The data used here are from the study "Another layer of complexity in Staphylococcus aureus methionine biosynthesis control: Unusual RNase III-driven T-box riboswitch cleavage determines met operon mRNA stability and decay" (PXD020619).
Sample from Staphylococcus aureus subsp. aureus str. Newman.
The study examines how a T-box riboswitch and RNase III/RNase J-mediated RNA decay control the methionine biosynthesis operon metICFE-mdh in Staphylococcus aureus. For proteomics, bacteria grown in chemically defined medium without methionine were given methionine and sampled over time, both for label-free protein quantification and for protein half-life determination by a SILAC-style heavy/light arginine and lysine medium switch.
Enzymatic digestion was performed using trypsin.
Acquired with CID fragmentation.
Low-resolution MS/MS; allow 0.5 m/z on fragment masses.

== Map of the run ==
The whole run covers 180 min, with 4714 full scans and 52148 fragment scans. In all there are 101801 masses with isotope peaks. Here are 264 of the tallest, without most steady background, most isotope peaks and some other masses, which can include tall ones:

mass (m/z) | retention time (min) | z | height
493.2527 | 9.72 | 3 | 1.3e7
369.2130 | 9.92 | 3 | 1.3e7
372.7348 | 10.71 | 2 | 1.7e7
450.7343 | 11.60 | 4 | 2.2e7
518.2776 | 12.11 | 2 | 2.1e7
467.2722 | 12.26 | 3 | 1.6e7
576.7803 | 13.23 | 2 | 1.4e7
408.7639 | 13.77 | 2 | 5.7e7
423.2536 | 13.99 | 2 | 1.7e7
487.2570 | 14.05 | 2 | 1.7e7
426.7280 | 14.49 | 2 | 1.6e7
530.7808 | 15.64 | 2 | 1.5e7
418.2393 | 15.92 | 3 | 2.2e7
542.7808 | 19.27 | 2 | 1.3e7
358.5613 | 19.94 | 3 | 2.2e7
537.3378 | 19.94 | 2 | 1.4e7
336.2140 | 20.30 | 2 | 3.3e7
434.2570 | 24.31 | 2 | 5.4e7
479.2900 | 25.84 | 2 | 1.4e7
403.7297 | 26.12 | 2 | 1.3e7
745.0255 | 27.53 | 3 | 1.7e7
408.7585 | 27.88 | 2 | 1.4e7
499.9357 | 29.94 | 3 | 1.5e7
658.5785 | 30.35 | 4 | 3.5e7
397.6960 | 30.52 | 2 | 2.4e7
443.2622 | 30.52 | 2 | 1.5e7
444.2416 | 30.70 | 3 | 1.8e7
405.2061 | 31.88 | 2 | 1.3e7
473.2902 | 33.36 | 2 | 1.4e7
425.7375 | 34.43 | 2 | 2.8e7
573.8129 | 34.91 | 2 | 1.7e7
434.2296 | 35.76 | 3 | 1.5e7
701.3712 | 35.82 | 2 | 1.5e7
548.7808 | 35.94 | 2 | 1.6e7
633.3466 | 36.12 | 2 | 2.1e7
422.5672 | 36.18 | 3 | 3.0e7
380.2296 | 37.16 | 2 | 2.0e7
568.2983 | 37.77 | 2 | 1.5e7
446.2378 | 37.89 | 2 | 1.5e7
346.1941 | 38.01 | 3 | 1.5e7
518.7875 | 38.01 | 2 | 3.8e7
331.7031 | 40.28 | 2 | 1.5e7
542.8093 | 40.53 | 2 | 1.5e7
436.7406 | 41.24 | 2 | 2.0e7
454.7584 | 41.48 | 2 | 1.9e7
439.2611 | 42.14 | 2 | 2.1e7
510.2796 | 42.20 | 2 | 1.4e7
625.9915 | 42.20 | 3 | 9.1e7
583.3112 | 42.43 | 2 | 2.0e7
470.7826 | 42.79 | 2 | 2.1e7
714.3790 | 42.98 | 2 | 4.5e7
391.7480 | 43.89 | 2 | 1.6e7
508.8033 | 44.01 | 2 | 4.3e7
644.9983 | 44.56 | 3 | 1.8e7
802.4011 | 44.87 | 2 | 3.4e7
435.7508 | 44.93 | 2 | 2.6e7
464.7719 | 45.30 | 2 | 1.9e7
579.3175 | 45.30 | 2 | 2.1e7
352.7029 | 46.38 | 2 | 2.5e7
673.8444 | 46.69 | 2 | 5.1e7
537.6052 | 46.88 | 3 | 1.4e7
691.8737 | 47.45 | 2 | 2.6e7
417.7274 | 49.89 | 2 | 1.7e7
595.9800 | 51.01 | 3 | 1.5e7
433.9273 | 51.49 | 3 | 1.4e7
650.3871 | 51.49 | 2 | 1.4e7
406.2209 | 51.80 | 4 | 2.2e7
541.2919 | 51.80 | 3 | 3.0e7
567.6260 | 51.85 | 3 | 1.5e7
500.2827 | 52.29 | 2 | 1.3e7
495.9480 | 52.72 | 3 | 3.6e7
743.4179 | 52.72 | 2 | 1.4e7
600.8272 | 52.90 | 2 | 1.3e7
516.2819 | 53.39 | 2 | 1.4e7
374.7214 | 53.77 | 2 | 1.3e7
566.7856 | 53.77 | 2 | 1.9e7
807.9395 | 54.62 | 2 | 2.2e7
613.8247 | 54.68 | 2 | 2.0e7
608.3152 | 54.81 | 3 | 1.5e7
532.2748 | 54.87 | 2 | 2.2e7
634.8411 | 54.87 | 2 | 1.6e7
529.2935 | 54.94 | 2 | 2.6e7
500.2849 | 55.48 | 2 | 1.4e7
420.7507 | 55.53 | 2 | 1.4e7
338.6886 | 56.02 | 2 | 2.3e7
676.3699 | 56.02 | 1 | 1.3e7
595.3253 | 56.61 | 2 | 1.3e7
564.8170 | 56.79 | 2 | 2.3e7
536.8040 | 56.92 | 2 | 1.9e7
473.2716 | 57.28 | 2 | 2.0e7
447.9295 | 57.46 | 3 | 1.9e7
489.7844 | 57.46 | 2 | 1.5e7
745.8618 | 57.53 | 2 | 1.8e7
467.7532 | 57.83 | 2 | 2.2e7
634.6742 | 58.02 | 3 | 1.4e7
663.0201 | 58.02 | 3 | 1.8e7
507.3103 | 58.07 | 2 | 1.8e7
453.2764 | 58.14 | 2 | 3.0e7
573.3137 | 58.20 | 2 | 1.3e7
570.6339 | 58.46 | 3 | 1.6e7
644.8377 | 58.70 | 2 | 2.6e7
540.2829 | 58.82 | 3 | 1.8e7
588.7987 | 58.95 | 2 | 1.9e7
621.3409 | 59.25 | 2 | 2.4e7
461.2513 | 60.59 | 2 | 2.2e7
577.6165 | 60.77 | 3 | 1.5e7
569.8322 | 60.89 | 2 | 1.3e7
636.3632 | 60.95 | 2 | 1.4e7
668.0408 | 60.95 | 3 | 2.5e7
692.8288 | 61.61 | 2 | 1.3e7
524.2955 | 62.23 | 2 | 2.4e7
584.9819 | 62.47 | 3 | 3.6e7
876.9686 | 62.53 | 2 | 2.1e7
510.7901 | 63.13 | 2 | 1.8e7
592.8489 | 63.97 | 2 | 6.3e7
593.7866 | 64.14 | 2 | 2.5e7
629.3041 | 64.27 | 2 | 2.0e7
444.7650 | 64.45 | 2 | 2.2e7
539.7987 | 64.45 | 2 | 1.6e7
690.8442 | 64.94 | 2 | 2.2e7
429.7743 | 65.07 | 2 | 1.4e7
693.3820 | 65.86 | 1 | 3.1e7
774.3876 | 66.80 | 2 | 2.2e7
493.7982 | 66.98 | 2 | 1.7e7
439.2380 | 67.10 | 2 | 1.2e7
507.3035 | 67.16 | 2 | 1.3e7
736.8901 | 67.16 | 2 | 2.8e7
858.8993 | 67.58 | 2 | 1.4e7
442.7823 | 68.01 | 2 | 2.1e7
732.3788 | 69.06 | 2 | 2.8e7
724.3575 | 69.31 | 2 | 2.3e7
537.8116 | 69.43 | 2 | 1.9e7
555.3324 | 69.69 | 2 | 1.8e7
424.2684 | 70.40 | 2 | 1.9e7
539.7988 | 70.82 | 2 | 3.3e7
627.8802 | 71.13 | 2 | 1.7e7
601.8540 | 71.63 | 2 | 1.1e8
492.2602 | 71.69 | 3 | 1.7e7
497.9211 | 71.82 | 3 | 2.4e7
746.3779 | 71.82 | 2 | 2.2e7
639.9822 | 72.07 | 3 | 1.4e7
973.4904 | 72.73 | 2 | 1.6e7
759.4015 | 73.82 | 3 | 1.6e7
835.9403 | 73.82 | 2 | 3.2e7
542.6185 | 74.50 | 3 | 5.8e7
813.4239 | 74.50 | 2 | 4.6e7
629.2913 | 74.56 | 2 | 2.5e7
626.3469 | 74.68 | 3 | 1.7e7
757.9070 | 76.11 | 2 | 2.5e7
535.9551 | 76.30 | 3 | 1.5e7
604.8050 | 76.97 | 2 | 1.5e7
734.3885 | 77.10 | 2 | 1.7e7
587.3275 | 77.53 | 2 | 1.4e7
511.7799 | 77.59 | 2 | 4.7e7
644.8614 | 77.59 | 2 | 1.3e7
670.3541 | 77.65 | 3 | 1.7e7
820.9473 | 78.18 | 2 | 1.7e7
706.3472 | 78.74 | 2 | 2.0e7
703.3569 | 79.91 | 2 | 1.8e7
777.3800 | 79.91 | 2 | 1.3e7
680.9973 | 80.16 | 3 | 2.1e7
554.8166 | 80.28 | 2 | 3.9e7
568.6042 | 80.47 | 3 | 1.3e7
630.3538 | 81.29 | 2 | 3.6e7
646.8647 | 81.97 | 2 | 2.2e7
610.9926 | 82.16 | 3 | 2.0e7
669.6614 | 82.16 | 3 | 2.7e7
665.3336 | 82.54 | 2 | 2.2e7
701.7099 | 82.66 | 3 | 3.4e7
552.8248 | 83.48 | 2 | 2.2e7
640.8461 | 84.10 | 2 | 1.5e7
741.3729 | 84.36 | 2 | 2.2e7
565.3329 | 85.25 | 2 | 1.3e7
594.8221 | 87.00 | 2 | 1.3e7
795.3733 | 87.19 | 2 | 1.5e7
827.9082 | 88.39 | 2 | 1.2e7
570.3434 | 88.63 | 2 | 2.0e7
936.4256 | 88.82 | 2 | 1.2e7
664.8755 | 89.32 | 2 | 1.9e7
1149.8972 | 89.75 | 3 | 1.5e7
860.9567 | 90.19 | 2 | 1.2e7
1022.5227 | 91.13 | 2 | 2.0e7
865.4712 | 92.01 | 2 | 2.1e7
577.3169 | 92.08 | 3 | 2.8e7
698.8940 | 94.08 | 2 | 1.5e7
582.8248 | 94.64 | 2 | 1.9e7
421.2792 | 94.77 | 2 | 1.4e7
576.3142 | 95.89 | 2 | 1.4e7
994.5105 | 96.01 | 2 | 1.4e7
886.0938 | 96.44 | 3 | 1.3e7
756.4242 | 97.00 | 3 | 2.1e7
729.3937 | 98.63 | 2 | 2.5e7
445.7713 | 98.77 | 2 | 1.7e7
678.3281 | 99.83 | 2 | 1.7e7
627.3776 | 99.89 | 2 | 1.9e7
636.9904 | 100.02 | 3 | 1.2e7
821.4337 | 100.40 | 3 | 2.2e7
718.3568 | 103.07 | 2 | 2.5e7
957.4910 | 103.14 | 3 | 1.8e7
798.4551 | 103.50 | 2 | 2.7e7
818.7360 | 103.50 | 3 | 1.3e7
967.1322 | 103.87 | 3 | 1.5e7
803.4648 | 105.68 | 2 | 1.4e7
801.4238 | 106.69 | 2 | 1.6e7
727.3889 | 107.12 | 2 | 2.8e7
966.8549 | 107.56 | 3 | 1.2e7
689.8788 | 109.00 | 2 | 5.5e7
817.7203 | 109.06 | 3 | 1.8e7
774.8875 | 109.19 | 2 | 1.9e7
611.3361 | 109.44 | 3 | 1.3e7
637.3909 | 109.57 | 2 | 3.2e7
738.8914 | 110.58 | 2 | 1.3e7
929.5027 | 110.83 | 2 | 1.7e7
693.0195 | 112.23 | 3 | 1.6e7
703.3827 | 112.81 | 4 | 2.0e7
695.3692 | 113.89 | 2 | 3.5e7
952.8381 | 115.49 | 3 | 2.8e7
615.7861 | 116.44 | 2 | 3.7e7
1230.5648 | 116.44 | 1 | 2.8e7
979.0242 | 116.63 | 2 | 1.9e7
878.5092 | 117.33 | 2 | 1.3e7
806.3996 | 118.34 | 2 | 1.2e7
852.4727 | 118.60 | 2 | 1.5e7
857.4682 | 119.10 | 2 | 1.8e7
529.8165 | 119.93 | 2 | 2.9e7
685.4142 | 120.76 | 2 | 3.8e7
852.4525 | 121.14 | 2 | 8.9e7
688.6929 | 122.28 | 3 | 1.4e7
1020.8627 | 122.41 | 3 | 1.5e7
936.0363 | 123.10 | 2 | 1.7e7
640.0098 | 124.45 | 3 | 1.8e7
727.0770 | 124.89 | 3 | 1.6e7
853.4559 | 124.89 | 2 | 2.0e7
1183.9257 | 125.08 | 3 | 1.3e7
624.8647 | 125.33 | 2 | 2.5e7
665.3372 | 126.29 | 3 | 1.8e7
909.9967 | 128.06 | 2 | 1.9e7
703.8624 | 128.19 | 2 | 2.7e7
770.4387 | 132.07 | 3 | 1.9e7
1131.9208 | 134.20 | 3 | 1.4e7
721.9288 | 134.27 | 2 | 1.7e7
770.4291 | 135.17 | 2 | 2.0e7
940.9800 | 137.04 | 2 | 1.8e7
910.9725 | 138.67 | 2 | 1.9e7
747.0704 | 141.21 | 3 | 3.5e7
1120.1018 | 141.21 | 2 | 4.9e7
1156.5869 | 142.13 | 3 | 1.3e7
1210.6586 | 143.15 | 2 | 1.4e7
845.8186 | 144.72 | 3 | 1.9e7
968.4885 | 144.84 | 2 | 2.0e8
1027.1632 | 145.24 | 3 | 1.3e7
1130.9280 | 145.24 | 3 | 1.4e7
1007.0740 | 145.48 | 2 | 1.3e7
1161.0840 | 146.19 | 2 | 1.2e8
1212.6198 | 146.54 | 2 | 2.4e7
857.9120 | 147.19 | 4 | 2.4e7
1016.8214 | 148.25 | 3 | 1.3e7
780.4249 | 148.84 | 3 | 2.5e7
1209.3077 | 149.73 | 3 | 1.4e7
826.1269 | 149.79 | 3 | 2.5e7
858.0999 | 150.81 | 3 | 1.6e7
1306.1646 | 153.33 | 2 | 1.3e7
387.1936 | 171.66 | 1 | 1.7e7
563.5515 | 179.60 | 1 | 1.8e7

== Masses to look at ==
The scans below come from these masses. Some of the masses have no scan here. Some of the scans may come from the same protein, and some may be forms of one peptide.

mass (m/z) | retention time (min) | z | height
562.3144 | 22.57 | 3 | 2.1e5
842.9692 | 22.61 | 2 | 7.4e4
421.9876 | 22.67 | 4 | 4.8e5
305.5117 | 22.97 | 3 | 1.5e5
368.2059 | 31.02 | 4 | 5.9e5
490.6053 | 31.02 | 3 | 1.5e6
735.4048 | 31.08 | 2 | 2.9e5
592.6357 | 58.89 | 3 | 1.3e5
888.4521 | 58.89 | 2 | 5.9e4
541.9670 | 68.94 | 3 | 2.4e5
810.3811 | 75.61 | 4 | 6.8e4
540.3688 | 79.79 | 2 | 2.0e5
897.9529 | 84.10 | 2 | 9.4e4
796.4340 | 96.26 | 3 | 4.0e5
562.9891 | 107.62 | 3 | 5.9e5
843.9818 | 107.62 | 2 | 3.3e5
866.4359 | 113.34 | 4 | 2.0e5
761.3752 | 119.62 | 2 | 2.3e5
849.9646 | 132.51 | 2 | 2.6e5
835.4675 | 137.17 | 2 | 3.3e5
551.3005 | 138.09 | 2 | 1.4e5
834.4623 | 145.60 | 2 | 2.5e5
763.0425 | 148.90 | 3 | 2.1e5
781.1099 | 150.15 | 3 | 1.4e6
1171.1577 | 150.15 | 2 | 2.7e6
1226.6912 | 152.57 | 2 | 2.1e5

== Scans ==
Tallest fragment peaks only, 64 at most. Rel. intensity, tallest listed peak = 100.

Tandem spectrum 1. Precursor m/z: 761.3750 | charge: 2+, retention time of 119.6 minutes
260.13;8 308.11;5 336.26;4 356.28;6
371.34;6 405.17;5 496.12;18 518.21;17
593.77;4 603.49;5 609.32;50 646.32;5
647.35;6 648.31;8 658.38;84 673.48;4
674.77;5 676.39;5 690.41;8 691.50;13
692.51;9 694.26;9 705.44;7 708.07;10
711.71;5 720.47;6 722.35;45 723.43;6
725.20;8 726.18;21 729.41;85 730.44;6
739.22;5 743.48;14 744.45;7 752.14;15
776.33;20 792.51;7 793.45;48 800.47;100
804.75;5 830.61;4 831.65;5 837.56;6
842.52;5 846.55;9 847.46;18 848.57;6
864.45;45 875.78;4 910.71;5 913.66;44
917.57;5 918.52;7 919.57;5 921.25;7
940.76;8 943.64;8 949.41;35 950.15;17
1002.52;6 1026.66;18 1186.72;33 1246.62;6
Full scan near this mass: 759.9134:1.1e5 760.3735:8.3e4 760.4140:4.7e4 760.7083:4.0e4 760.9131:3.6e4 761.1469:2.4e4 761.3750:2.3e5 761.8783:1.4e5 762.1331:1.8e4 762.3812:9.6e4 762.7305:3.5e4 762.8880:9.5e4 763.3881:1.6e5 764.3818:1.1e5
Peak identities:
mz,ion
658.38,y(6)
729.41,y(7) +A
800.47,y(8) +A
913.66,y(9) +I
1026.66,y(10) +L
1186.72,y(11) +C[Carbamidomethyl]
336.26,b(2) +[Carbamidomethyl]-FM
496.12,b(3) +C[Carbamidomethyl]
609.32,b(4) +L
722.35,b(5) +I
793.45,b(6) +A
864.45,b(7) +A
1246.62,b(11)
846.55,b(7)-H2O
847.46,b(7)-NH3
943.64,b(8)-H2O
308.11,a(2)
694.26,a(5)
723.43,b(5) isotope
730.44,y(7) isotope
848.57,b(7)-NH3 isotope
Shortlist: {"[Carbamidomethyl]-FMC[Carbamidomethyl]LIAAPEGVEK": 0.65, "FM[Carbamidomethyl]C[Carbamidomethyl]LIAAPEGVEK": 0.10}
The site of the modification is ambiguous.
Protein: Uracil phosphoribosyltransferase (upp, A6QIV6), if the peptide is right

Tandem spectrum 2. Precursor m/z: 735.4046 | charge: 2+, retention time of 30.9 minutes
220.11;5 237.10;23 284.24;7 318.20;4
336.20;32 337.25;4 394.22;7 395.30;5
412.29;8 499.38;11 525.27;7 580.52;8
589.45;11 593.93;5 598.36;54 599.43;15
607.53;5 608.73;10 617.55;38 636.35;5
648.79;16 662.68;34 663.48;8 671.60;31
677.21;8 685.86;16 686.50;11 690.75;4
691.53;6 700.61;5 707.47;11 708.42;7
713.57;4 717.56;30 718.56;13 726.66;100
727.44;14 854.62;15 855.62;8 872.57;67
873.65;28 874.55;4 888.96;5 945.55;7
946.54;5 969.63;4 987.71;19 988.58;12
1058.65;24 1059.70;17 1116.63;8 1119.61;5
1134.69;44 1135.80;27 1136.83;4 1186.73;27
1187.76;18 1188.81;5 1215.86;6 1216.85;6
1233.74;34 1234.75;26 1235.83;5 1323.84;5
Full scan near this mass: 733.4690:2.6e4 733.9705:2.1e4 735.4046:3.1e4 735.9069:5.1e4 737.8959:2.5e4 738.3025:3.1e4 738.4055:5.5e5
Peak identities:
mz,ion
284.24,y(2) +HK
412.29,y(3) +Q
525.27,y(4) +I
872.57,y(7) +HPL
987.71,y(8) +D
1134.69,y(9) +F
1233.74,y(10) +V
617.55,y(10)++
685.86,y(11)++ +H
237.10,b(2) +VH
336.20,b(3) +V
598.36,b(5) +FD
945.55,b(8) +HPL
1058.65,b(9) +I
1186.73,b(10) +Q
593.93,b(10)++
1323.84,b(11) +H
662.68,b(11)++
394.22,y(3)-H2O
969.63,y(8)-H2O
1116.63,y(9)-H2O
1215.86,y(10)-H2O
1216.85,y(10)-NH3
318.20,b(3)-H2O
707.47,a(6)
726.66,parent-H2O++
599.43,b(5) isotope
873.65,y(7) isotope
946.54,b(8) isotope
988.58,y(8) isotope
1059.70,b(9) isotope
1135.80,y(9) isotope
1187.76,b(10) isotope
1234.75,y(10) isotope
Shortlist: {"VHVFDHPLIQHK": 0.99}
Protein: Uracil phosphoribosyltransferase (upp, A6QIV6)

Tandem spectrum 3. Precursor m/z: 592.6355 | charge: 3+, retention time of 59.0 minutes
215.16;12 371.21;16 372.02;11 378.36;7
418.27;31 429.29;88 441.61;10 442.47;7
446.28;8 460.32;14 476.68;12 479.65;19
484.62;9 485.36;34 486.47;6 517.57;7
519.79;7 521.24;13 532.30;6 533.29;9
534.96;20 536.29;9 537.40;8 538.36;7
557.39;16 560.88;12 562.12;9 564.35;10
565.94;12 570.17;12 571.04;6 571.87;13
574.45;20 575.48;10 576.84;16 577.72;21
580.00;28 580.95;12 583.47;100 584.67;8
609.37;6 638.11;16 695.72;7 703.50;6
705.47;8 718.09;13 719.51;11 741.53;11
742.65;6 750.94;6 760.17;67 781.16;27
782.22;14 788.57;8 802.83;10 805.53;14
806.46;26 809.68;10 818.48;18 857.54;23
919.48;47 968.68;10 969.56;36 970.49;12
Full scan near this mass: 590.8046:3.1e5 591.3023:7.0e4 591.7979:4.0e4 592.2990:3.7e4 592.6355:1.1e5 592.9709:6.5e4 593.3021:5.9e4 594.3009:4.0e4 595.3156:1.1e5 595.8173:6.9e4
Peak identities:
mz,ion
418.27,y(4)
533.29,y(5) +D
703.50,y(7) +LG
857.54,y(9) +PG
429.29,y(9)++
479.65,y(10)++ +T
536.29,y(11)++ +I
705.47,b(6)
818.48,b(7) +I
919.48,b(8) +T
460.32,b(8)++
Shortlist: {"LNDKAYITPGLGDAGDR": 0.90}
Protein: Uracil phosphoribosyltransferase (upp, A6QIV6)

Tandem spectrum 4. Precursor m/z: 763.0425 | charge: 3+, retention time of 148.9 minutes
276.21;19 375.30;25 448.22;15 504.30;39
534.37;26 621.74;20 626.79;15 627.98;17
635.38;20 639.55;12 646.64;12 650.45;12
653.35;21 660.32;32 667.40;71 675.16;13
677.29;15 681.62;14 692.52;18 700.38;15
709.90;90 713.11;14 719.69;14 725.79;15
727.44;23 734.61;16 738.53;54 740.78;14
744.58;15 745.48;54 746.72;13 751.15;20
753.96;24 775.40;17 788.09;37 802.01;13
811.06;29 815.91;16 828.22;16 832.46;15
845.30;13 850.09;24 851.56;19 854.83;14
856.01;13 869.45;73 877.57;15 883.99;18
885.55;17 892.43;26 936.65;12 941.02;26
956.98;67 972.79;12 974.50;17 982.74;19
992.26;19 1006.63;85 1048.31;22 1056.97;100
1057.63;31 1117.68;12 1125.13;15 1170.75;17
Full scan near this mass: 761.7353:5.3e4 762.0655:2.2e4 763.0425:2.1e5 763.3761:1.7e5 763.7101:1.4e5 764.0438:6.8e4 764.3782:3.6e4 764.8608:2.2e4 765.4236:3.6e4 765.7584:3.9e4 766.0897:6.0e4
Peak identities:
mz,ion
276.21,y(2) +TR
375.30,y(3) +V
504.30,y(4) +E
667.40,y(5) +Y
738.53,y(6) +A
869.45,y(7) +M
1170.75,y(10) +GML
635.38,y(11)++ +V
1117.68,b(9)
653.35,b(11)++ +GM
709.90,b(12)++ +L
775.40,b(13)++ +M
811.06,b(14)++ +A
892.43,b(15)++ +Y
956.98,b(16)++ +E
1056.97,b(18)++ +VT
802.01,b(14)-H2O++
Shortlist: {"EFRELVDEVGMLMAYEVTR": 0.99}
Protein: Uracil phosphoribosyltransferase (upp, A6QIV6)

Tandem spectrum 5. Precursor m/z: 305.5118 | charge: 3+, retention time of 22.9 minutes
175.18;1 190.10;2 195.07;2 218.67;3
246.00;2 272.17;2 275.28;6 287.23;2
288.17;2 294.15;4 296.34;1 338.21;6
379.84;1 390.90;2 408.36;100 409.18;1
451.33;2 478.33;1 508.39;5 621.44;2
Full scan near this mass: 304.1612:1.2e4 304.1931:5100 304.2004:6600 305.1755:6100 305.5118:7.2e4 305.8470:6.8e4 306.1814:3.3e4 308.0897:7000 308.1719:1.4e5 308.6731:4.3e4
Peak identities:
mz,ion
175.18,y(1) +R
338.21,y(2) +Y
451.33,y(3) +L
508.39,y(4) +G
621.44,y(5) +I
408.36,y(7)++ +GH
294.15,b(3) +VGH
Shortlist: {"VGHIGLYR": 0.99}
Protein: Uracil phosphoribosyltransferase (upp, A6QIV6)

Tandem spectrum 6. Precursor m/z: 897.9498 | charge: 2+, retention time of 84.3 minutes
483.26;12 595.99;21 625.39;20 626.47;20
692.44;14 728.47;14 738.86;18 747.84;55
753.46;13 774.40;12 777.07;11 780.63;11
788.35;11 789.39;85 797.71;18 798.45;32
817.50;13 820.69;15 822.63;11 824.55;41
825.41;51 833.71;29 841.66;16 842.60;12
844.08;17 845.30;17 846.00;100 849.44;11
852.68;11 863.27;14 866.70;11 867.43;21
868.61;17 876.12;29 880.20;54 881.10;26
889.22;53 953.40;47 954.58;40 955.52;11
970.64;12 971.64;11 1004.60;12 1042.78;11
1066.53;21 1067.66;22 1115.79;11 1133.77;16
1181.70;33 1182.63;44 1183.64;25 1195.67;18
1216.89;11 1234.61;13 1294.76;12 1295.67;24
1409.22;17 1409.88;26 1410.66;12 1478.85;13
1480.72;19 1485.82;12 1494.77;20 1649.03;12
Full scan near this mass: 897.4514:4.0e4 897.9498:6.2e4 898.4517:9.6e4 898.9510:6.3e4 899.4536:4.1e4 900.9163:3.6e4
Peak identities: -
Shortlist: no reliable match

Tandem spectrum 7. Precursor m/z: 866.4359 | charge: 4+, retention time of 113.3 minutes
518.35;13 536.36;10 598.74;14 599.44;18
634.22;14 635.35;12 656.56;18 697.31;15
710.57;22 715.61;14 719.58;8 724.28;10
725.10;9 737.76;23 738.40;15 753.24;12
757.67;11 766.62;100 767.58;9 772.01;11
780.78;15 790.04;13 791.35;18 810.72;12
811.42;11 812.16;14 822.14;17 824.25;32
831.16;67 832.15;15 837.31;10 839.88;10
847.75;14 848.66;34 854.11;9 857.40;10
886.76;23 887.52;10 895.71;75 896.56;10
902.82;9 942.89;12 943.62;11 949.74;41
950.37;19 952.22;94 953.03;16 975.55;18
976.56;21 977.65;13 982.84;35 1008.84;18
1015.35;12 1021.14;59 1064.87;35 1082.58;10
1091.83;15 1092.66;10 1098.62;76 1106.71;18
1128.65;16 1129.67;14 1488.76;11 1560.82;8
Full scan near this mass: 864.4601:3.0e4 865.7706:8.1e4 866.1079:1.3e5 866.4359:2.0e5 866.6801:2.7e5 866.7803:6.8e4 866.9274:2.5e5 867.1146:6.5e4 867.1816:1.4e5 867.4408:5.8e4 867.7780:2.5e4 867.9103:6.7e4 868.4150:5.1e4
Peak identities:
mz,ion
697.31,y(5)
656.56,y(11)++
766.62,y(13)++ +GY
831.16,y(14)++ +E
895.71,y(15)++ +E
952.22,y(16)++ +I
1008.84,y(17)++ +L
949.74,y(24)+++
982.84,y(25)+++ +V
1021.14,y(26)+++ +D
1064.87,y(27)+++ +M
1098.62,y(28)+++ +T
518.35,b(5)
724.28,b(13)++
1560.82,b(14) +L
780.78,b(14)++
837.31,b(15)++ +I
Shortlist: {"GITMDVSQDAKDWLIEEGYDEELGARPLRR": 0.90}
Protein: ATP-dependent Clp protease ATP-binding subunit ClpL (clpL, Q99R88)

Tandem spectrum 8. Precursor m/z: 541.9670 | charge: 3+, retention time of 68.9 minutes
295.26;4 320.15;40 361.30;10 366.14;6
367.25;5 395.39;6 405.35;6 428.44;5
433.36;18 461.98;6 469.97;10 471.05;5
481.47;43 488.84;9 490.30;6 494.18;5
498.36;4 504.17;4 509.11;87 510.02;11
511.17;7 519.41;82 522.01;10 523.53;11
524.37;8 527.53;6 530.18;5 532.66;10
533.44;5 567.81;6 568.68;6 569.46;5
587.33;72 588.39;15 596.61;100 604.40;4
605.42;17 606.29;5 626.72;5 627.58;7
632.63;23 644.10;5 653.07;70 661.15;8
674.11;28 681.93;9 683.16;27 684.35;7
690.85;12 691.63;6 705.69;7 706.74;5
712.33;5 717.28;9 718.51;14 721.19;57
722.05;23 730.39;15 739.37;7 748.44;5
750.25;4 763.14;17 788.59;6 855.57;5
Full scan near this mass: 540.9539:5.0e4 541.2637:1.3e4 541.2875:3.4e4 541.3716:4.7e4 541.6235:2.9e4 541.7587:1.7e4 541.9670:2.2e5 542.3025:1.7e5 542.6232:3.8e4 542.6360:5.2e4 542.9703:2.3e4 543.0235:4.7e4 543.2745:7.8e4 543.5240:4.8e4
Peak identities:
mz,ion
361.30,y(3) +TLK
587.33,y(5) +PE
596.61,y(10)++
653.07,y(11)++ +I
721.19,y(12)++ +H
481.47,y(12)+++
320.15,b(3) +[Delta:H(2)C(2)]-VGH
433.36,b(4) +I
461.98,b(8)++
519.41,b(9)++ +D
632.63,b(11)++ +PE
683.16,b(12)++ +T
674.11,b(12)-H2O++
730.39,b(13)-H2O++
588.39,y(5) isotope
Shortlist: {"[Delta:H(2)C(2)]-VGHIGLYRDPETLK": 0.80}
Protein: Uracil phosphoribosyltransferase (upp, A6QIV6), if the peptide is right

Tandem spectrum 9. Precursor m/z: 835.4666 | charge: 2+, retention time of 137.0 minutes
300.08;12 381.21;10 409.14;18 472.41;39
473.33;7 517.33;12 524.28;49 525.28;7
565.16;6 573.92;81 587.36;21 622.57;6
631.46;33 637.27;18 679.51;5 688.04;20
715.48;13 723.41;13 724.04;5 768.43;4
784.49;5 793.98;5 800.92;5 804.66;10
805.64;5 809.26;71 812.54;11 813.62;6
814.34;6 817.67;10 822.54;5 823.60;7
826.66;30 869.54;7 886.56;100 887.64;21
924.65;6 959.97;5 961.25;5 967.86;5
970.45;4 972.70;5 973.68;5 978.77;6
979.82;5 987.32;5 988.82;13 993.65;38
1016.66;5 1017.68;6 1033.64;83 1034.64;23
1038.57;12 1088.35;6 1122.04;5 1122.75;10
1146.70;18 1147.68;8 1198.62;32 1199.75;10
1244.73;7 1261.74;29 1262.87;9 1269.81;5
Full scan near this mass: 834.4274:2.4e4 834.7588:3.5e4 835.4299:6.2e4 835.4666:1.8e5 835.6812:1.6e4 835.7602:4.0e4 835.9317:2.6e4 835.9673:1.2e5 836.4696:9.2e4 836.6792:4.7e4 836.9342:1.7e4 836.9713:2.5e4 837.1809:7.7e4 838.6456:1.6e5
Peak identities:
mz,ion
472.41,y(4)
587.36,y(5) +D
715.48,y(6) +K
886.56,y(8) +GN
1033.64,y(9) +F
517.33,y(9)++
1146.70,y(10) +L
573.92,y(10)++
1261.74,y(11) +D
631.46,y(11)++
688.04,y(12)++ +I
723.41,y(13)++ +A
409.14,b(4)
524.28,b(5) +D
637.27,b(6) +L
784.49,b(7) +F
1198.62,b(11)
1269.81,b(12) +A
812.54,y(7)-NH3
869.54,y(8)-NH3
1016.66,y(9)-NH3
1244.73,y(11)-NH3
823.60,b(8)-H2O
381.21,a(4)
826.66,parent-H2O++
473.33,y(4) isotope
525.28,b(5) isotope
813.62,y(7)-NH3 isotope
887.64,y(8) isotope
1034.64,y(9) isotope
1147.68,y(10) isotope
1199.75,b(11) isotope
1262.87,y(11) isotope
Shortlist: {"[Gln->pyro-Glu]-QLAIDLFGNKDALIR": 0.99}
Protein: ATP-dependent Clp protease ATP-binding subunit ClpL (clpL, Q99R88)

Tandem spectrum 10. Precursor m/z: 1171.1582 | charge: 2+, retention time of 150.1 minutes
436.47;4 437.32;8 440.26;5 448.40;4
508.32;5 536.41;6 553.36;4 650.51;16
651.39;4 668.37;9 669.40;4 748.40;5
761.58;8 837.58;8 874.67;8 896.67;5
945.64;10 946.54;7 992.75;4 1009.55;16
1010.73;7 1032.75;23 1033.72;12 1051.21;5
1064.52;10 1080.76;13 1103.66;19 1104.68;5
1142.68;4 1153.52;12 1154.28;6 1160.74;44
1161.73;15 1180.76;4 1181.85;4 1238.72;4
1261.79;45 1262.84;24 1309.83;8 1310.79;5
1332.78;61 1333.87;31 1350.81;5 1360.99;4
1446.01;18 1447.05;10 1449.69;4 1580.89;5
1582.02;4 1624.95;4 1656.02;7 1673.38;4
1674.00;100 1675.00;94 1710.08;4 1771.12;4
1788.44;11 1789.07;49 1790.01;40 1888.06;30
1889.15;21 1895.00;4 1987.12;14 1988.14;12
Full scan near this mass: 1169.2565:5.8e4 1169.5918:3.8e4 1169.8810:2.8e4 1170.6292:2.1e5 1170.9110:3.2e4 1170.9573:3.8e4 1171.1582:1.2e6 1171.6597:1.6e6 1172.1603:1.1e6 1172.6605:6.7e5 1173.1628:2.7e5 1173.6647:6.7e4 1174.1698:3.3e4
Peak identities:
mz,ion
448.40,y(4)
761.58,y(7) +EAI
874.67,y(8) +I
945.64,y(9) +A
1032.75,y(10) +S
1103.66,y(11) +A
1160.74,y(12) +G
1261.79,y(13) +T
1332.78,y(14) +A
1446.01,y(15) +L
1674.00,y(17) +PM
837.58,y(17)++
1789.07,y(18) +D
1888.06,y(19) +V
1987.12,y(20) +V
553.36,b(5)
668.37,b(6) +D
896.67,b(8) +PM
1009.55,b(9) +L
1080.76,b(10) +A
1181.85,b(11) +T
1238.72,b(12) +G
1309.83,b(13) +A
1580.89,b(16) +SAI
1710.08,b(17) +E
1142.68,y(12)-H2O
1656.02,y(17)-H2O
1771.12,y(18)-H2O
436.47,b(4)-H2O
437.32,b(4)-NH3
536.41,b(5)-NH3
650.51,b(6)-H2O
748.40,b(7)-NH3
992.75,b(9)-NH3
669.40,b(6) isotope
946.54,y(9) isotope
1010.73,b(9) isotope
1033.72,y(10) isotope
1104.68,y(11) isotope
1161.73,y(12) isotope
1262.84,y(13) isotope
1310.79,b(13) isotope
1333.87,y(14) isotope
1447.05,y(15) isotope
1582.02,b(16) isotope
1675.00,y(17) isotope
1790.01,y(18) isotope
1889.15,y(19) isotope
1988.14,y(20) isotope
Shortlist: {"QIIVVDPMLATGASAIEAITSLK": 0.99}
Protein: Uracil phosphoribosyltransferase (upp, A6QIV6)

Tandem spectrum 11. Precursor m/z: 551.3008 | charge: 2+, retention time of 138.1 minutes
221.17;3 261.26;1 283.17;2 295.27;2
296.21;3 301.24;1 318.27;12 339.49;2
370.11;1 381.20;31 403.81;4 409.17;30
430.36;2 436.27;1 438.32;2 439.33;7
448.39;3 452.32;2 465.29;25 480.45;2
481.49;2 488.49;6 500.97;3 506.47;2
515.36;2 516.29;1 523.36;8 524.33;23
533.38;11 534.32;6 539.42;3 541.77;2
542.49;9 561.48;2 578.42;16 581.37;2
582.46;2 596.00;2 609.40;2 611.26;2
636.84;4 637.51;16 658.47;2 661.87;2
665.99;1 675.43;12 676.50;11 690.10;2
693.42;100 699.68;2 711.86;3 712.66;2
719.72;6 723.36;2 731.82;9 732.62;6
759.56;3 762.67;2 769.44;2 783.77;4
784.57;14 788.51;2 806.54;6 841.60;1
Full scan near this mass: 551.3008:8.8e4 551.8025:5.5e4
Relative to scan 9, the neutral mass is about 568.33 Da lighter. Recurring here: scan 9's b(4), b(5), b(6) and b(7). Moved by the same mass, divided by the ion's charge: that scan's y(8) to 318.27 (y(3) here), y(9) to 465.29 (y(4) here), y(10) to 578.42 (y(5) here), y(11) to 693.42 (y(6) here), y(12)++ to 403.81 (y(7)++ here).
Peak identities:
mz,ion
318.27,y(3) +GNK
465.29,y(4) +F
578.42,y(5) +L
693.42,y(6) +D
806.54,y(7) +I
403.81,y(7)++
439.33,y(8)++ +A
296.21,b(3) +[Gln->pyro-Glu]-QLA
409.17,b(4) +I
524.33,b(5) +D
637.51,b(6) +L
784.57,b(7) +F
448.39,y(4)-NH3
675.43,y(6)-H2O
506.47,b(5)-H2O
542.49,parent-H2O++
Shortlist: {"[Gln->pyro-Glu]-QLAIDLFGNK": 0.99}
Protein: ATP-dependent Clp protease ATP-binding subunit ClpL (clpL, Q99R88)

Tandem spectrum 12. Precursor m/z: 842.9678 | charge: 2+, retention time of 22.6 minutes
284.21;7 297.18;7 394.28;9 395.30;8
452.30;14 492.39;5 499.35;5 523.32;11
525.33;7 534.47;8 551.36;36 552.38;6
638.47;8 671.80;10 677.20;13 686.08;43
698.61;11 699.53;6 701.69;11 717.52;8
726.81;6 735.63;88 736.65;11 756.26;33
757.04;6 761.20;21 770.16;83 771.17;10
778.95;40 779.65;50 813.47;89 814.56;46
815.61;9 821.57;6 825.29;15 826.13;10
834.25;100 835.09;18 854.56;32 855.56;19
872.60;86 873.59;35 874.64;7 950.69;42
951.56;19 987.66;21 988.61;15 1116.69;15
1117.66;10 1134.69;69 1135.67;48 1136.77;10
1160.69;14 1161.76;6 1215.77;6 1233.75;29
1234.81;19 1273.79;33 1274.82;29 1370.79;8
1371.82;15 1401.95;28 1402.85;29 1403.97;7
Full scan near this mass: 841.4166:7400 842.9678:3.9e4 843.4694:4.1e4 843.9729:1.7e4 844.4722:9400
Compared with scan 2, the neutral mass is about 215.13 Da heavier. The peaks in common include that scan's y(2), y(4), y(7), y(8), y(9), y(10) and y(11)++. Moved by the same mass: that scan's b(2) to 452.30 (b(4) here), b(3) to 551.36 (b(5) here), b(5) to 813.47 (b(7) here), b(8) to 1160.69 (b(10) here), b(9) to 1273.79 (b(11) here).
Peak identities:
mz,ion
284.21,y(2) +HK
525.33,y(4) +IQ
638.47,y(5) +L
872.60,y(7) +HP
987.66,y(8) +D
1134.69,y(9) +F
1233.75,y(10) +V
1370.79,y(11) +H
686.08,y(11)++
452.30,b(4)
551.36,b(5) +V
698.61,b(6) +F
813.47,b(7) +D
950.69,b(8) +H
1160.69,b(10) +PL
1273.79,b(11) +I
1401.95,b(12) +Q
701.69,b(12)++
770.16,b(13)++ +H
394.28,y(3)-H2O
717.52,y(6)-H2O
1116.69,y(9)-H2O
1215.77,y(10)-H2O
297.18,b(3)-H2O
534.47,b(5)-NH3
523.32,a(5)
735.63,y(6) or y(12)++
834.25,parent-H2O++
552.38,b(5) isotope
699.53,b(6) isotope
814.56,b(7) isotope
873.59,y(7) isotope
951.56,b(8) isotope
988.61,y(8) isotope
1135.67,y(9) isotope
1161.76,b(10) isotope
1234.81,y(10) isotope
1274.82,b(11) isotope
1402.85,b(12) isotope
Shortlist: {"SKVHVFDHPLIQHK": 0.98}
Protein: Uracil phosphoribosyltransferase (upp, A6QIV6)

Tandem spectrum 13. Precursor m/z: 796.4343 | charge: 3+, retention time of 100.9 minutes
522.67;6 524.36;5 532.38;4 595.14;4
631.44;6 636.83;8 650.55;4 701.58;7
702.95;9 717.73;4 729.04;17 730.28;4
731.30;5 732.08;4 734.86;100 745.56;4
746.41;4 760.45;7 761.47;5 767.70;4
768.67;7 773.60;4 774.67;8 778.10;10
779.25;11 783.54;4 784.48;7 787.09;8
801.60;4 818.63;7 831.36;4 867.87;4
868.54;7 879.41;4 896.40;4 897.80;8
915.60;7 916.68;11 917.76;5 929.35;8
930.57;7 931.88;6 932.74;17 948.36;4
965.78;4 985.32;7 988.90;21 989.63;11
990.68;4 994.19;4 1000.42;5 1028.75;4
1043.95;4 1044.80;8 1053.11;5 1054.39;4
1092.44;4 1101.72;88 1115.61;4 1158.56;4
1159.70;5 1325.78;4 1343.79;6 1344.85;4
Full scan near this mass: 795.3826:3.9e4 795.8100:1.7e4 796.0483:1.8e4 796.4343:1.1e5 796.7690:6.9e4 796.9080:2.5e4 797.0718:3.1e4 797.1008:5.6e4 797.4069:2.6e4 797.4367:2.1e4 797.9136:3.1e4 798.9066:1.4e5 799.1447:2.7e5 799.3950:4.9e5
Peak identities: -
Shortlist: no reliable match

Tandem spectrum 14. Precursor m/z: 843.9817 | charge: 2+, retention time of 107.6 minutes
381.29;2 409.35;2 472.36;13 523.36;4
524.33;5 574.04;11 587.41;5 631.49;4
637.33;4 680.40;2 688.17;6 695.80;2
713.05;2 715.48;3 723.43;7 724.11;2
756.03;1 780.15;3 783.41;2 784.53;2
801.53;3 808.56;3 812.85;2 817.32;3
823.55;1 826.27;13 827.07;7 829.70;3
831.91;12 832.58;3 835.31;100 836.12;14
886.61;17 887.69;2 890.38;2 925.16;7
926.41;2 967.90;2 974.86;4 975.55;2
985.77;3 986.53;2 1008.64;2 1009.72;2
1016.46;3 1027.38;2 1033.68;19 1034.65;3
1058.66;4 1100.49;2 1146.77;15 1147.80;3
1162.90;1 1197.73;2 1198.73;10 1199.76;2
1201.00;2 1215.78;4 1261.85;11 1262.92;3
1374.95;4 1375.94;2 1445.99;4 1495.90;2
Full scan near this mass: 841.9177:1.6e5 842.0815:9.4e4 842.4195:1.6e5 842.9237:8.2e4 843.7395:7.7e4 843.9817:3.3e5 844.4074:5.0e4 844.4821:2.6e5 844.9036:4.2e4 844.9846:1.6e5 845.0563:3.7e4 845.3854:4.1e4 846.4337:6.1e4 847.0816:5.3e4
Against scan 9, the neutral mass is about 17.03 Da heavier. Recurring here: that scan's y(8), y(9), y(10), y(10)++, y(11), y(11)++, y(12)++ and y(13)++. Moved by the same mass: scan 9's b(7) to 801.53, b(11) to 1215.78.
Peak identities:
mz,ion
472.36,y(4)
587.41,y(5) +D
715.48,y(6) +K
829.70,y(7) +N
886.61,y(8) +G
1033.68,y(9) +F
1146.77,y(10) +L
574.04,y(10)++
1261.85,y(11) +D
631.49,y(11)++
1374.95,y(12) +I
688.17,y(12)++
1445.99,y(13) +A
723.43,y(13)++
780.15,y(14)++ +L
801.53,b(7)
1215.78,b(11)
409.35,b(4)-NH3
523.36,b(5)-H2O
524.33,b(5)-NH3
637.33,b(6)-NH3
1197.73,b(11)-H2O
1198.73,b(11)-NH3
1495.90,b(14)-NH3
835.31,parent-H2O++
887.69,y(8) isotope
1034.65,y(9) isotope
1147.80,y(10) isotope
1199.76,b(11)-NH3 isotope
1262.92,y(11) isotope
1375.94,y(12) isotope
Shortlist: {"QLAIDLFGNKDALIR": 0.99}
Protein: ATP-dependent Clp protease ATP-binding subunit ClpL (clpL, Q99R88)

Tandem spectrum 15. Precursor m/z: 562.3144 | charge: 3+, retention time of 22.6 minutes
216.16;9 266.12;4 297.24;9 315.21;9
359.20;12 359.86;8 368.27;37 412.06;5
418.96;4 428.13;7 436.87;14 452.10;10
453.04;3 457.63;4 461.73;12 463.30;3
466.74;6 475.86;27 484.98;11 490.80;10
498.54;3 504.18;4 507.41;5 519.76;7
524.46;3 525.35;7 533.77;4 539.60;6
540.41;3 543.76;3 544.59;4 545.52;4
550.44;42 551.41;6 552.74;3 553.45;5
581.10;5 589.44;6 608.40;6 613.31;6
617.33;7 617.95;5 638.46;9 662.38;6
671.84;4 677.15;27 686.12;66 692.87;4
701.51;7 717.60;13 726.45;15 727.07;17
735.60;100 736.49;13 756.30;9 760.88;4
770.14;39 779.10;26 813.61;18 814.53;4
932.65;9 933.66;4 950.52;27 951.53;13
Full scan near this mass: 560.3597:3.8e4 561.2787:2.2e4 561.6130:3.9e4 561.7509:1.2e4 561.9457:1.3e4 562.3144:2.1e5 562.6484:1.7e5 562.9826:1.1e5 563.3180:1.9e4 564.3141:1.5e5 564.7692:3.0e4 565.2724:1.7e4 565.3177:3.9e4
The same neutral mass as scan 12, in a different charge state and at about the same time. Recurring here: that scan's b(8), b(12)++, b(13)++, y(4), y(5) and y(11)++.
Peak identities:
mz,ion
525.35,y(4)
638.46,y(5) +L
368.27,y(6)++ +P
436.87,y(7)++ +H
617.33,y(10)++ +VFD
686.12,y(11)++ +H
490.80,y(12)+++ +V
216.16,b(2) +SK
315.21,b(3) +V
950.52,b(8)
475.86,b(8)++
524.46,b(9)++ +P
701.51,b(12)++ +LIQ
770.14,b(13)++ +H
726.45,y(12)-H2O++
297.24,b(3)-H2O
735.60,y(12)++ or y(6)
951.53,b(8) isotope
Shortlist: {"SKVHVFDHPLIQHK": 0.99}
Protein: Uracil phosphoribosyltransferase (upp, A6QIV6)

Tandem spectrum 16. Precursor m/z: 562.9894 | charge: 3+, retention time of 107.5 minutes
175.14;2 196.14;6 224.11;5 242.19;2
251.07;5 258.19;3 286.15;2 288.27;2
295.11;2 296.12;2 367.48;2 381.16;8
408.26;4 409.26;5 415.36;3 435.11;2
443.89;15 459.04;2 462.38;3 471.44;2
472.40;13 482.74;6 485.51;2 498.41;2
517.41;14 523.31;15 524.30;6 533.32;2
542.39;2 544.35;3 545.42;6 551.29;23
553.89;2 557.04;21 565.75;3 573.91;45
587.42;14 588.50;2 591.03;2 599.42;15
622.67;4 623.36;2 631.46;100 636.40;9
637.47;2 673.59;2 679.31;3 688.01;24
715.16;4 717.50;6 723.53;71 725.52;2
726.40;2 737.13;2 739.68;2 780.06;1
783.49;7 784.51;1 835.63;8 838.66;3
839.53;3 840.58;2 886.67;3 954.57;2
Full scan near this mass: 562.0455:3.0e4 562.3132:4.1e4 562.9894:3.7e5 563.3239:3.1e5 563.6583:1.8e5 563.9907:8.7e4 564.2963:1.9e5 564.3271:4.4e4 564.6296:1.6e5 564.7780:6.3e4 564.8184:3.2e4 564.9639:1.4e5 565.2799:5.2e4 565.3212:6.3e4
Same neutral mass as scan 14, at another charge and at about the same time. The peaks in common include that scan's y(4), y(5), y(8), y(10)++, y(11)++, y(12)++ and y(13)++.
Peak identities:
mz,ion
472.40,y(4)
587.42,y(5) +D
886.67,y(8) +GNK
443.89,y(8)++
517.41,y(9)++ +F
573.91,y(10)++ +L
631.46,y(11)++ +D
688.01,y(12)++ +I
723.53,y(13)++ +A
551.29,b(10)++
224.11,b(2)-H2O
295.11,b(3)-H2O
408.26,b(4)-H2O
409.26,b(4)-NH3
523.31,b(5)-H2O
636.40,b(6)-H2O
783.49,b(7)-H2O
954.57,b(9)-H2O
599.42,b(11)-H2O++
557.04,parent-H2O+++
588.50,y(5) isotope
637.47,b(6)-H2O isotope
784.51,b(7)-H2O isotope
Shortlist: {"QLAIDLFGNKDALIR": 0.99}
Protein: ATP-dependent Clp protease ATP-binding subunit ClpL (clpL, Q99R88)

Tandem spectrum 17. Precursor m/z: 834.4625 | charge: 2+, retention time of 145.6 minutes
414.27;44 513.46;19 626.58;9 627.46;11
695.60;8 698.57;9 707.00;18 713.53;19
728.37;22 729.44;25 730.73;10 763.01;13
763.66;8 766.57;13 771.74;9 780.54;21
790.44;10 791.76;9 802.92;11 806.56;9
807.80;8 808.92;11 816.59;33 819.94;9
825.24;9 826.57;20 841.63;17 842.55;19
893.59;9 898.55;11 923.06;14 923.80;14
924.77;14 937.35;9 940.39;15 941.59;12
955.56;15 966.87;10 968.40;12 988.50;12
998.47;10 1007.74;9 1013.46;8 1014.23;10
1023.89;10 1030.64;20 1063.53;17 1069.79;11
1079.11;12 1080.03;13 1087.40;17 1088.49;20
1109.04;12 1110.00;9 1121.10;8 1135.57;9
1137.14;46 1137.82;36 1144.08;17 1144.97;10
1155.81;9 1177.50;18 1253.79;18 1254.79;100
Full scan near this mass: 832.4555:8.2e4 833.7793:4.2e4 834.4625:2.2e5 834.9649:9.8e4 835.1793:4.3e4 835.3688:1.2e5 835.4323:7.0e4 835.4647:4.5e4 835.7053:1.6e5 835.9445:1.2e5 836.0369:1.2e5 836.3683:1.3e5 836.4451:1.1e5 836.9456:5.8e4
Peak identities:
mz,ion
414.27,y(4)
513.46,y(5) +V
626.58,y(6) +L
713.53,y(7) +S
826.57,y(8) +L
729.44,b(8)
842.55,b(9) +I
955.56,b(10) +L
1155.81,b(12) +SL
1254.79,b(13) +V
Shortlist: {"[Delta:H(2)C(2)]-AGLGMTDGILSLVPAAR": 0.35}
Protein: Uracil phosphoribosyltransferase (upp, A6QIV6), if the peptide is right

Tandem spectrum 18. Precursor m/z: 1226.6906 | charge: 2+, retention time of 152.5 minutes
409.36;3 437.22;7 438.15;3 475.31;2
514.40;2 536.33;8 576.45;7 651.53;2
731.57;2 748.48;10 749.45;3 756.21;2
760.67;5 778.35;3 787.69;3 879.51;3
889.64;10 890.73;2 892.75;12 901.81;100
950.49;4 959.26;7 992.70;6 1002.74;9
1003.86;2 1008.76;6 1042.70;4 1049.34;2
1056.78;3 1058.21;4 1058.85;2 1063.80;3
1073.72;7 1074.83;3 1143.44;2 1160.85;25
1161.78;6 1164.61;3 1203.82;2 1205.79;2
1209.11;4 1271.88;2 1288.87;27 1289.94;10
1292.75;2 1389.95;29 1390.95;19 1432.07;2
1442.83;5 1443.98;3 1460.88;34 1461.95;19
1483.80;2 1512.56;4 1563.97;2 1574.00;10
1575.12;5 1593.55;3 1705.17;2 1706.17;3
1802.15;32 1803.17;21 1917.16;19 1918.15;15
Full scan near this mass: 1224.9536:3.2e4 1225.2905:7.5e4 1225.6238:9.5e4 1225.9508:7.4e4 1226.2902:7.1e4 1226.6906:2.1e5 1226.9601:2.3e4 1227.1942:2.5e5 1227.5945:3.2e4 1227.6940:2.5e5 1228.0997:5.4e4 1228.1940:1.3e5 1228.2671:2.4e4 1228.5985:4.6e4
Peak identities:
mz,ion
475.31,y(4)
576.45,y(5) +T
760.67,y(7) +AI
889.64,y(8) +E
1002.74,y(9) +I
1073.72,y(10) +A
1160.85,y(11) +S
1288.87,y(13) +GA
1389.95,y(14) +T
1460.88,y(15) +A
1574.00,y(16) +L
787.69,y(16)++
1705.17,y(17) +M
1802.15,y(18) +P
901.81,y(18)++
1917.16,y(19) +D
959.26,y(19)++
1008.76,y(20)++ +V
1058.21,y(21)++ +V
536.33,b(5)
651.53,b(6) +D
748.48,b(7) +P
879.51,b(8) +M
992.70,b(9) +L
1063.80,b(10) +A
1164.61,b(11) +T
1292.75,b(13) +GA
1563.97,b(16) +SAI
1056.78,y(10)-NH3
1271.88,y(13)-NH3
1442.83,y(15)-H2O
892.75,y(18)-H2O++
731.57,b(7)-NH3
1203.82,b(12)-H2O
409.36,a(4)
749.45,b(7) isotope
890.73,y(8) isotope
1003.86,y(9) isotope
1074.83,y(10) isotope
1161.78,y(11) isotope
1289.94,y(13) isotope
1390.95,y(14) isotope
1461.95,y(15) isotope
1575.12,y(16) isotope
1706.17,y(17) isotope
1803.17,y(18) isotope
1918.15,y(19) isotope
Shortlist: {"[Gln->pyro-Glu]-QIIVVDPMLATGASAIEAITSLKK": 0.99}
Protein: Uracil phosphoribosyltransferase (upp, A6QIV6)

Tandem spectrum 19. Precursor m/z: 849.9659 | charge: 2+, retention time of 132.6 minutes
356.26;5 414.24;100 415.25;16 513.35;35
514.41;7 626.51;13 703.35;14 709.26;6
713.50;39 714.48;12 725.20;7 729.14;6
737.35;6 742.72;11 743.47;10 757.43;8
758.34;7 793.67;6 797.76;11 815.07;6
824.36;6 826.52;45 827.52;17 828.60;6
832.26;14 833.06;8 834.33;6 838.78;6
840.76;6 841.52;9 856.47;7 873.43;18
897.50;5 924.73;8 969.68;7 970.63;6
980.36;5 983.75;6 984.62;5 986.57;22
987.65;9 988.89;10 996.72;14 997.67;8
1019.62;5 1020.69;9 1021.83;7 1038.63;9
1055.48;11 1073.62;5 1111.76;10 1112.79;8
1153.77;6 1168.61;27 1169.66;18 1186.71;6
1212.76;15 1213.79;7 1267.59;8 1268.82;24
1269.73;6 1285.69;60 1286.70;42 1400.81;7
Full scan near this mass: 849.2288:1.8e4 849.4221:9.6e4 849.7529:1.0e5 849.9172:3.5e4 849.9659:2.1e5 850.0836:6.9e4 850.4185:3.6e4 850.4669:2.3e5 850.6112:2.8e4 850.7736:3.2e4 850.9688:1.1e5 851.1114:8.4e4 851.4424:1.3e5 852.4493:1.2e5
Peak identities:
mz,ion
414.24,y(4)
513.35,y(5) +V
626.51,y(6) +L
713.50,y(7) +S
826.52,y(8) +L
996.72,y(10) +GI
1111.76,y(11) +D
1212.76,y(12) +T
1400.81,y(14) +GM
757.43,y(15)++ +L
356.26,b(4)
703.35,b(7) +MTD
873.43,b(9) +GI
986.57,b(10) +L
1073.62,b(11) +S
1186.71,b(12) +L
1285.69,b(13) +V
856.47,b(9)-NH3
1055.48,b(11)-H2O
1168.61,b(12)-H2O
415.25,y(4) isotope
514.41,y(5) isotope
714.48,y(7) isotope
827.52,y(8) isotope
987.65,b(10) isotope
997.67,y(10) isotope
1112.79,y(11) isotope
1169.66,b(12)-H2O isotope
1213.79,y(12) isotope
1286.70,b(13) isotope
Shortlist: {"[Carbamidomethyl]-AGLGMTDGILSLVPAAR": 0.70}
Protein: Uracil phosphoribosyltransferase (upp, A6QIV6), if the peptide is right

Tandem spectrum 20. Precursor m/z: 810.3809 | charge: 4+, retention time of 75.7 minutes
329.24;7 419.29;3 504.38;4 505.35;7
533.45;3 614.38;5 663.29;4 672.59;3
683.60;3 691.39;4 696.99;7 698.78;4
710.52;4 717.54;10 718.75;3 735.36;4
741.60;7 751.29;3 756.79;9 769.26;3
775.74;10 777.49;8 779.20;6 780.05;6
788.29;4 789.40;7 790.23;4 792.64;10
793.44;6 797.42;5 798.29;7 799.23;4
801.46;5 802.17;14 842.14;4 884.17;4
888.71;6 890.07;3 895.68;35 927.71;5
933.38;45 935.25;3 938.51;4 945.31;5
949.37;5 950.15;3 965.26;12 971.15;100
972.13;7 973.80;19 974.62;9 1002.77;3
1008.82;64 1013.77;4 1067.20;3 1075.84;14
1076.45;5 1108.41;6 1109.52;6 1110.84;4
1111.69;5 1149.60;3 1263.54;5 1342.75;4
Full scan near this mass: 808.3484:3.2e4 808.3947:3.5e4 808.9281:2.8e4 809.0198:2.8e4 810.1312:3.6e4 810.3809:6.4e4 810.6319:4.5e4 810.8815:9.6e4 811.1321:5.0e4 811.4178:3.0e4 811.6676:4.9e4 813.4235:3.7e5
Peak identities:
mz,ion
973.80,y(17)++
1075.84,y(19)++ +GF
1111.69,y(20)++ +A
1342.75,y(24)++
895.68,y(24)+++
933.38,y(25)+++ +I
971.15,y(26)+++ +I
1008.82,y(27)+++ +I
329.24,b(3) +NTI
Shortlist: {"NTIIIC[Carbamidomethyl]TSNAGFGN[Deamidated]GNDAEEKDIMHEMKK": 0.35, "NTIIIC[Carbamidomethyl]TSNAGFGNGN[Deamidated]DAEEKDIMHEMKK": 0.30, "NTIIIC[Carbamidomethyl]TSNAGFGNGNDAEEKDIMHEMKK isolated at M+1": 0.20}
The extra dalton could be deamidation or an isotope peak.
Protein: ATP-dependent Clp protease ATP-binding subunit ClpL (clpL, Q99R88)

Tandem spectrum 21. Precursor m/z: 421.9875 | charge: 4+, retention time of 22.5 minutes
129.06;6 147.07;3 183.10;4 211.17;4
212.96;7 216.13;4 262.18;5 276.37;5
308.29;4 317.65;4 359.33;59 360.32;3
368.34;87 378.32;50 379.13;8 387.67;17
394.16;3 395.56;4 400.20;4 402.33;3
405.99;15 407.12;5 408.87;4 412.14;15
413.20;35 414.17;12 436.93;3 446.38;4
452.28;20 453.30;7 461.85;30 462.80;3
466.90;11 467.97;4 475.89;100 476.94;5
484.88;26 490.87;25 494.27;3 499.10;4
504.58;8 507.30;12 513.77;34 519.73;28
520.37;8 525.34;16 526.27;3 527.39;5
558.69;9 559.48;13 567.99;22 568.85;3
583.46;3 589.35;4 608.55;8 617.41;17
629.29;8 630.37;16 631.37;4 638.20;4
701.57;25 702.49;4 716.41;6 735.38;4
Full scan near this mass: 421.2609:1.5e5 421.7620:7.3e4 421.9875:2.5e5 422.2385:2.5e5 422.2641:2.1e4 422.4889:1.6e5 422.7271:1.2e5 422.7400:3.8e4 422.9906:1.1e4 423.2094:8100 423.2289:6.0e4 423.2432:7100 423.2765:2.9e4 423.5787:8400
Same neutral mass as scan 12, at another charge and at about the same time. The peaks in common include that scan's b(4), b(12)++ and y(4).
Peak identities:
mz,ion
147.07,y(1) +K
525.34,y(4) +IQH
368.34,y(6)++ +PL
436.93,y(7)++ +H
494.27,y(8)++ +D
567.99,y(9)++ +F
617.41,y(10)++ +V
490.87,y(12)+++ +VH
216.13,b(2) +SK
452.28,b(4) +VH
475.89,b(8)++
387.67,b(10)+++ +PL
701.57,b(12)++ +IQ
513.77,b(13)+++ +H
507.30,y(4)-H2O
608.55,y(10)-H2O++
466.90,b(8)-H2O++
412.14,y(3) or y(10)+++
453.30,b(4) isotope
526.27,y(4) isotope
Shortlist: {"SKVHVFDHPLIQHK": 0.99}
Protein: Uracil phosphoribosyltransferase (upp, A6QIV6)

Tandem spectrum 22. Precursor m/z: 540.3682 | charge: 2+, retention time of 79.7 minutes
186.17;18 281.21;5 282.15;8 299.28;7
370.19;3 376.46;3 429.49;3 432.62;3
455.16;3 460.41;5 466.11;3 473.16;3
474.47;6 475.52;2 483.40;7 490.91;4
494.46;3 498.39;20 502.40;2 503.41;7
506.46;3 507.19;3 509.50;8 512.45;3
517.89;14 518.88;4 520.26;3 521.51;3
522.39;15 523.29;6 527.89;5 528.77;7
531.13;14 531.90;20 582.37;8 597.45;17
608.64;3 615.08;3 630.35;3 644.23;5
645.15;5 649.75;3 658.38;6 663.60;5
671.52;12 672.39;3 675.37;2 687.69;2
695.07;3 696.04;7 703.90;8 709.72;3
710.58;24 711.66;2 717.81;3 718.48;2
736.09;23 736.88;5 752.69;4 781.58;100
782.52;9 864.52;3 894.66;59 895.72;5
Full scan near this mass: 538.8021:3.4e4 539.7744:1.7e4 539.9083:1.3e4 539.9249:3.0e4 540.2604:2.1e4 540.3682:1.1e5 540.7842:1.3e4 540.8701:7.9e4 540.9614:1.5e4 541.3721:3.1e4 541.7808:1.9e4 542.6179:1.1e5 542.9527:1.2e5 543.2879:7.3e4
Peak identities:
mz,ion
498.39,y(4)
597.45,y(5) +V
710.58,y(6) +I
781.58,y(7) +A
894.66,y(8) +L
299.28,b(2) +K[Carbamidomethyl]L
483.40,b(4) +AI
582.37,b(5) +V
281.21,b(2)-H2O
282.15,b(2)-NH3
711.66,y(6) isotope
782.52,y(7) isotope
895.72,y(8) isotope
Shortlist: {"K[Carbamidomethyl]LAIVPILR": 0.60, "[Carbamidomethyl]-KLAIVPILR": 0.30}
The site of the modification is ambiguous.
Protein: Uracil phosphoribosyltransferase (upp, A6QIV6)

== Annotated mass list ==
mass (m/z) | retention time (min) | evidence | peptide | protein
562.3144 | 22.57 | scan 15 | SKVHVFDHPLIQHK | upp
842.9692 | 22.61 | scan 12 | SKVHVFDHPLIQHK | upp
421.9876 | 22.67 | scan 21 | SKVHVFDHPLIQHK | upp
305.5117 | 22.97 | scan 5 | VGHIGLYR | upp
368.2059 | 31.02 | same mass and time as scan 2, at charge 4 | VHVFDHPLIQHK | upp
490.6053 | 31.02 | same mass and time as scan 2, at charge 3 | VHVFDHPLIQHK | upp
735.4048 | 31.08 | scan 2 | VHVFDHPLIQHK | upp
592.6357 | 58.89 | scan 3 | LNDKAYITPGLGDAGDR | upp
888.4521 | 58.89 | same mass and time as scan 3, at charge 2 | LNDKAYITPGLGDAGDR | upp
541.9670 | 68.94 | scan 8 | [Delta:H(2)C(2)]-VGHIGLYRDPETLK (uncertain) | upp, if the peptide is right
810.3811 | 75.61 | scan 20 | NTIIIC[Carbamidomethyl]TSNAGFGN[Deamidated]GNDAEEKDIMHEMKK (uncertain) | clpL
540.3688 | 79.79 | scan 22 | K[Carbamidomethyl]LAIVPILR (site uncertain) | upp
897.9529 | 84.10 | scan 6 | not assigned | -
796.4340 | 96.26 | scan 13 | not assigned | -
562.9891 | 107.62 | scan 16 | QLAIDLFGNKDALIR | clpL
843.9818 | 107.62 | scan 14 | QLAIDLFGNKDALIR | clpL
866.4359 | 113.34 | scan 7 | GITMDVSQDAKDWLIEEGYDEELGARPLRR | clpL
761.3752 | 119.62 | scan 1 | [Carbamidomethyl]-FMC[Carbamidomethyl]LIAAPEGVEK (uncertain) | upp, if the peptide is right
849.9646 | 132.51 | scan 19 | [Carbamidomethyl]-AGLGMTDGILSLVPAAR (uncertain) | upp, if the peptide is right
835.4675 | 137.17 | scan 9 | [Gln->pyro-Glu]-QLAIDLFGNKDALIR | clpL
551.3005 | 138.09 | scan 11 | [Gln->pyro-Glu]-QLAIDLFGNK | clpL
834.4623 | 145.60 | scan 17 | [Delta:H(2)C(2)]-AGLGMTDGILSLVPAAR (only a guess) | upp, if the peptide is right
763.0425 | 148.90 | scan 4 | EFRELVDEVGMLMAYEVTR | upp
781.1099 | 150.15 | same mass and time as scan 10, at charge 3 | QIIVVDPMLATGASAIEAITSLK | upp
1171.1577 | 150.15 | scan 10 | QIIVVDPMLATGASAIEAITSLK | upp
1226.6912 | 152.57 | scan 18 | [Gln->pyro-Glu]-QIIVVDPMLATGASAIEAITSLKK | upp

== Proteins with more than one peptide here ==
- Scans 2, 3, 4, 5, 10, 12, 15, 18, 21 and 22: 8 peptides of Uracil phosphoribosyltransferase (upp, A6QIV6). These scans cover residues 2-15, 28-46, 71-79, 97-104, 126-149 and 188-204 of its 209 residues. Scans 1, 8, 17 and 19 may belong here too.
- Scans 7, 9, 11, 14, 16 and 20: 4 peptides of ATP-dependent Clp protease ATP-binding subunit ClpL (clpL, Q99R88). These scans cover residues 469-483, 564-592 and 635-664 of its 701 residues.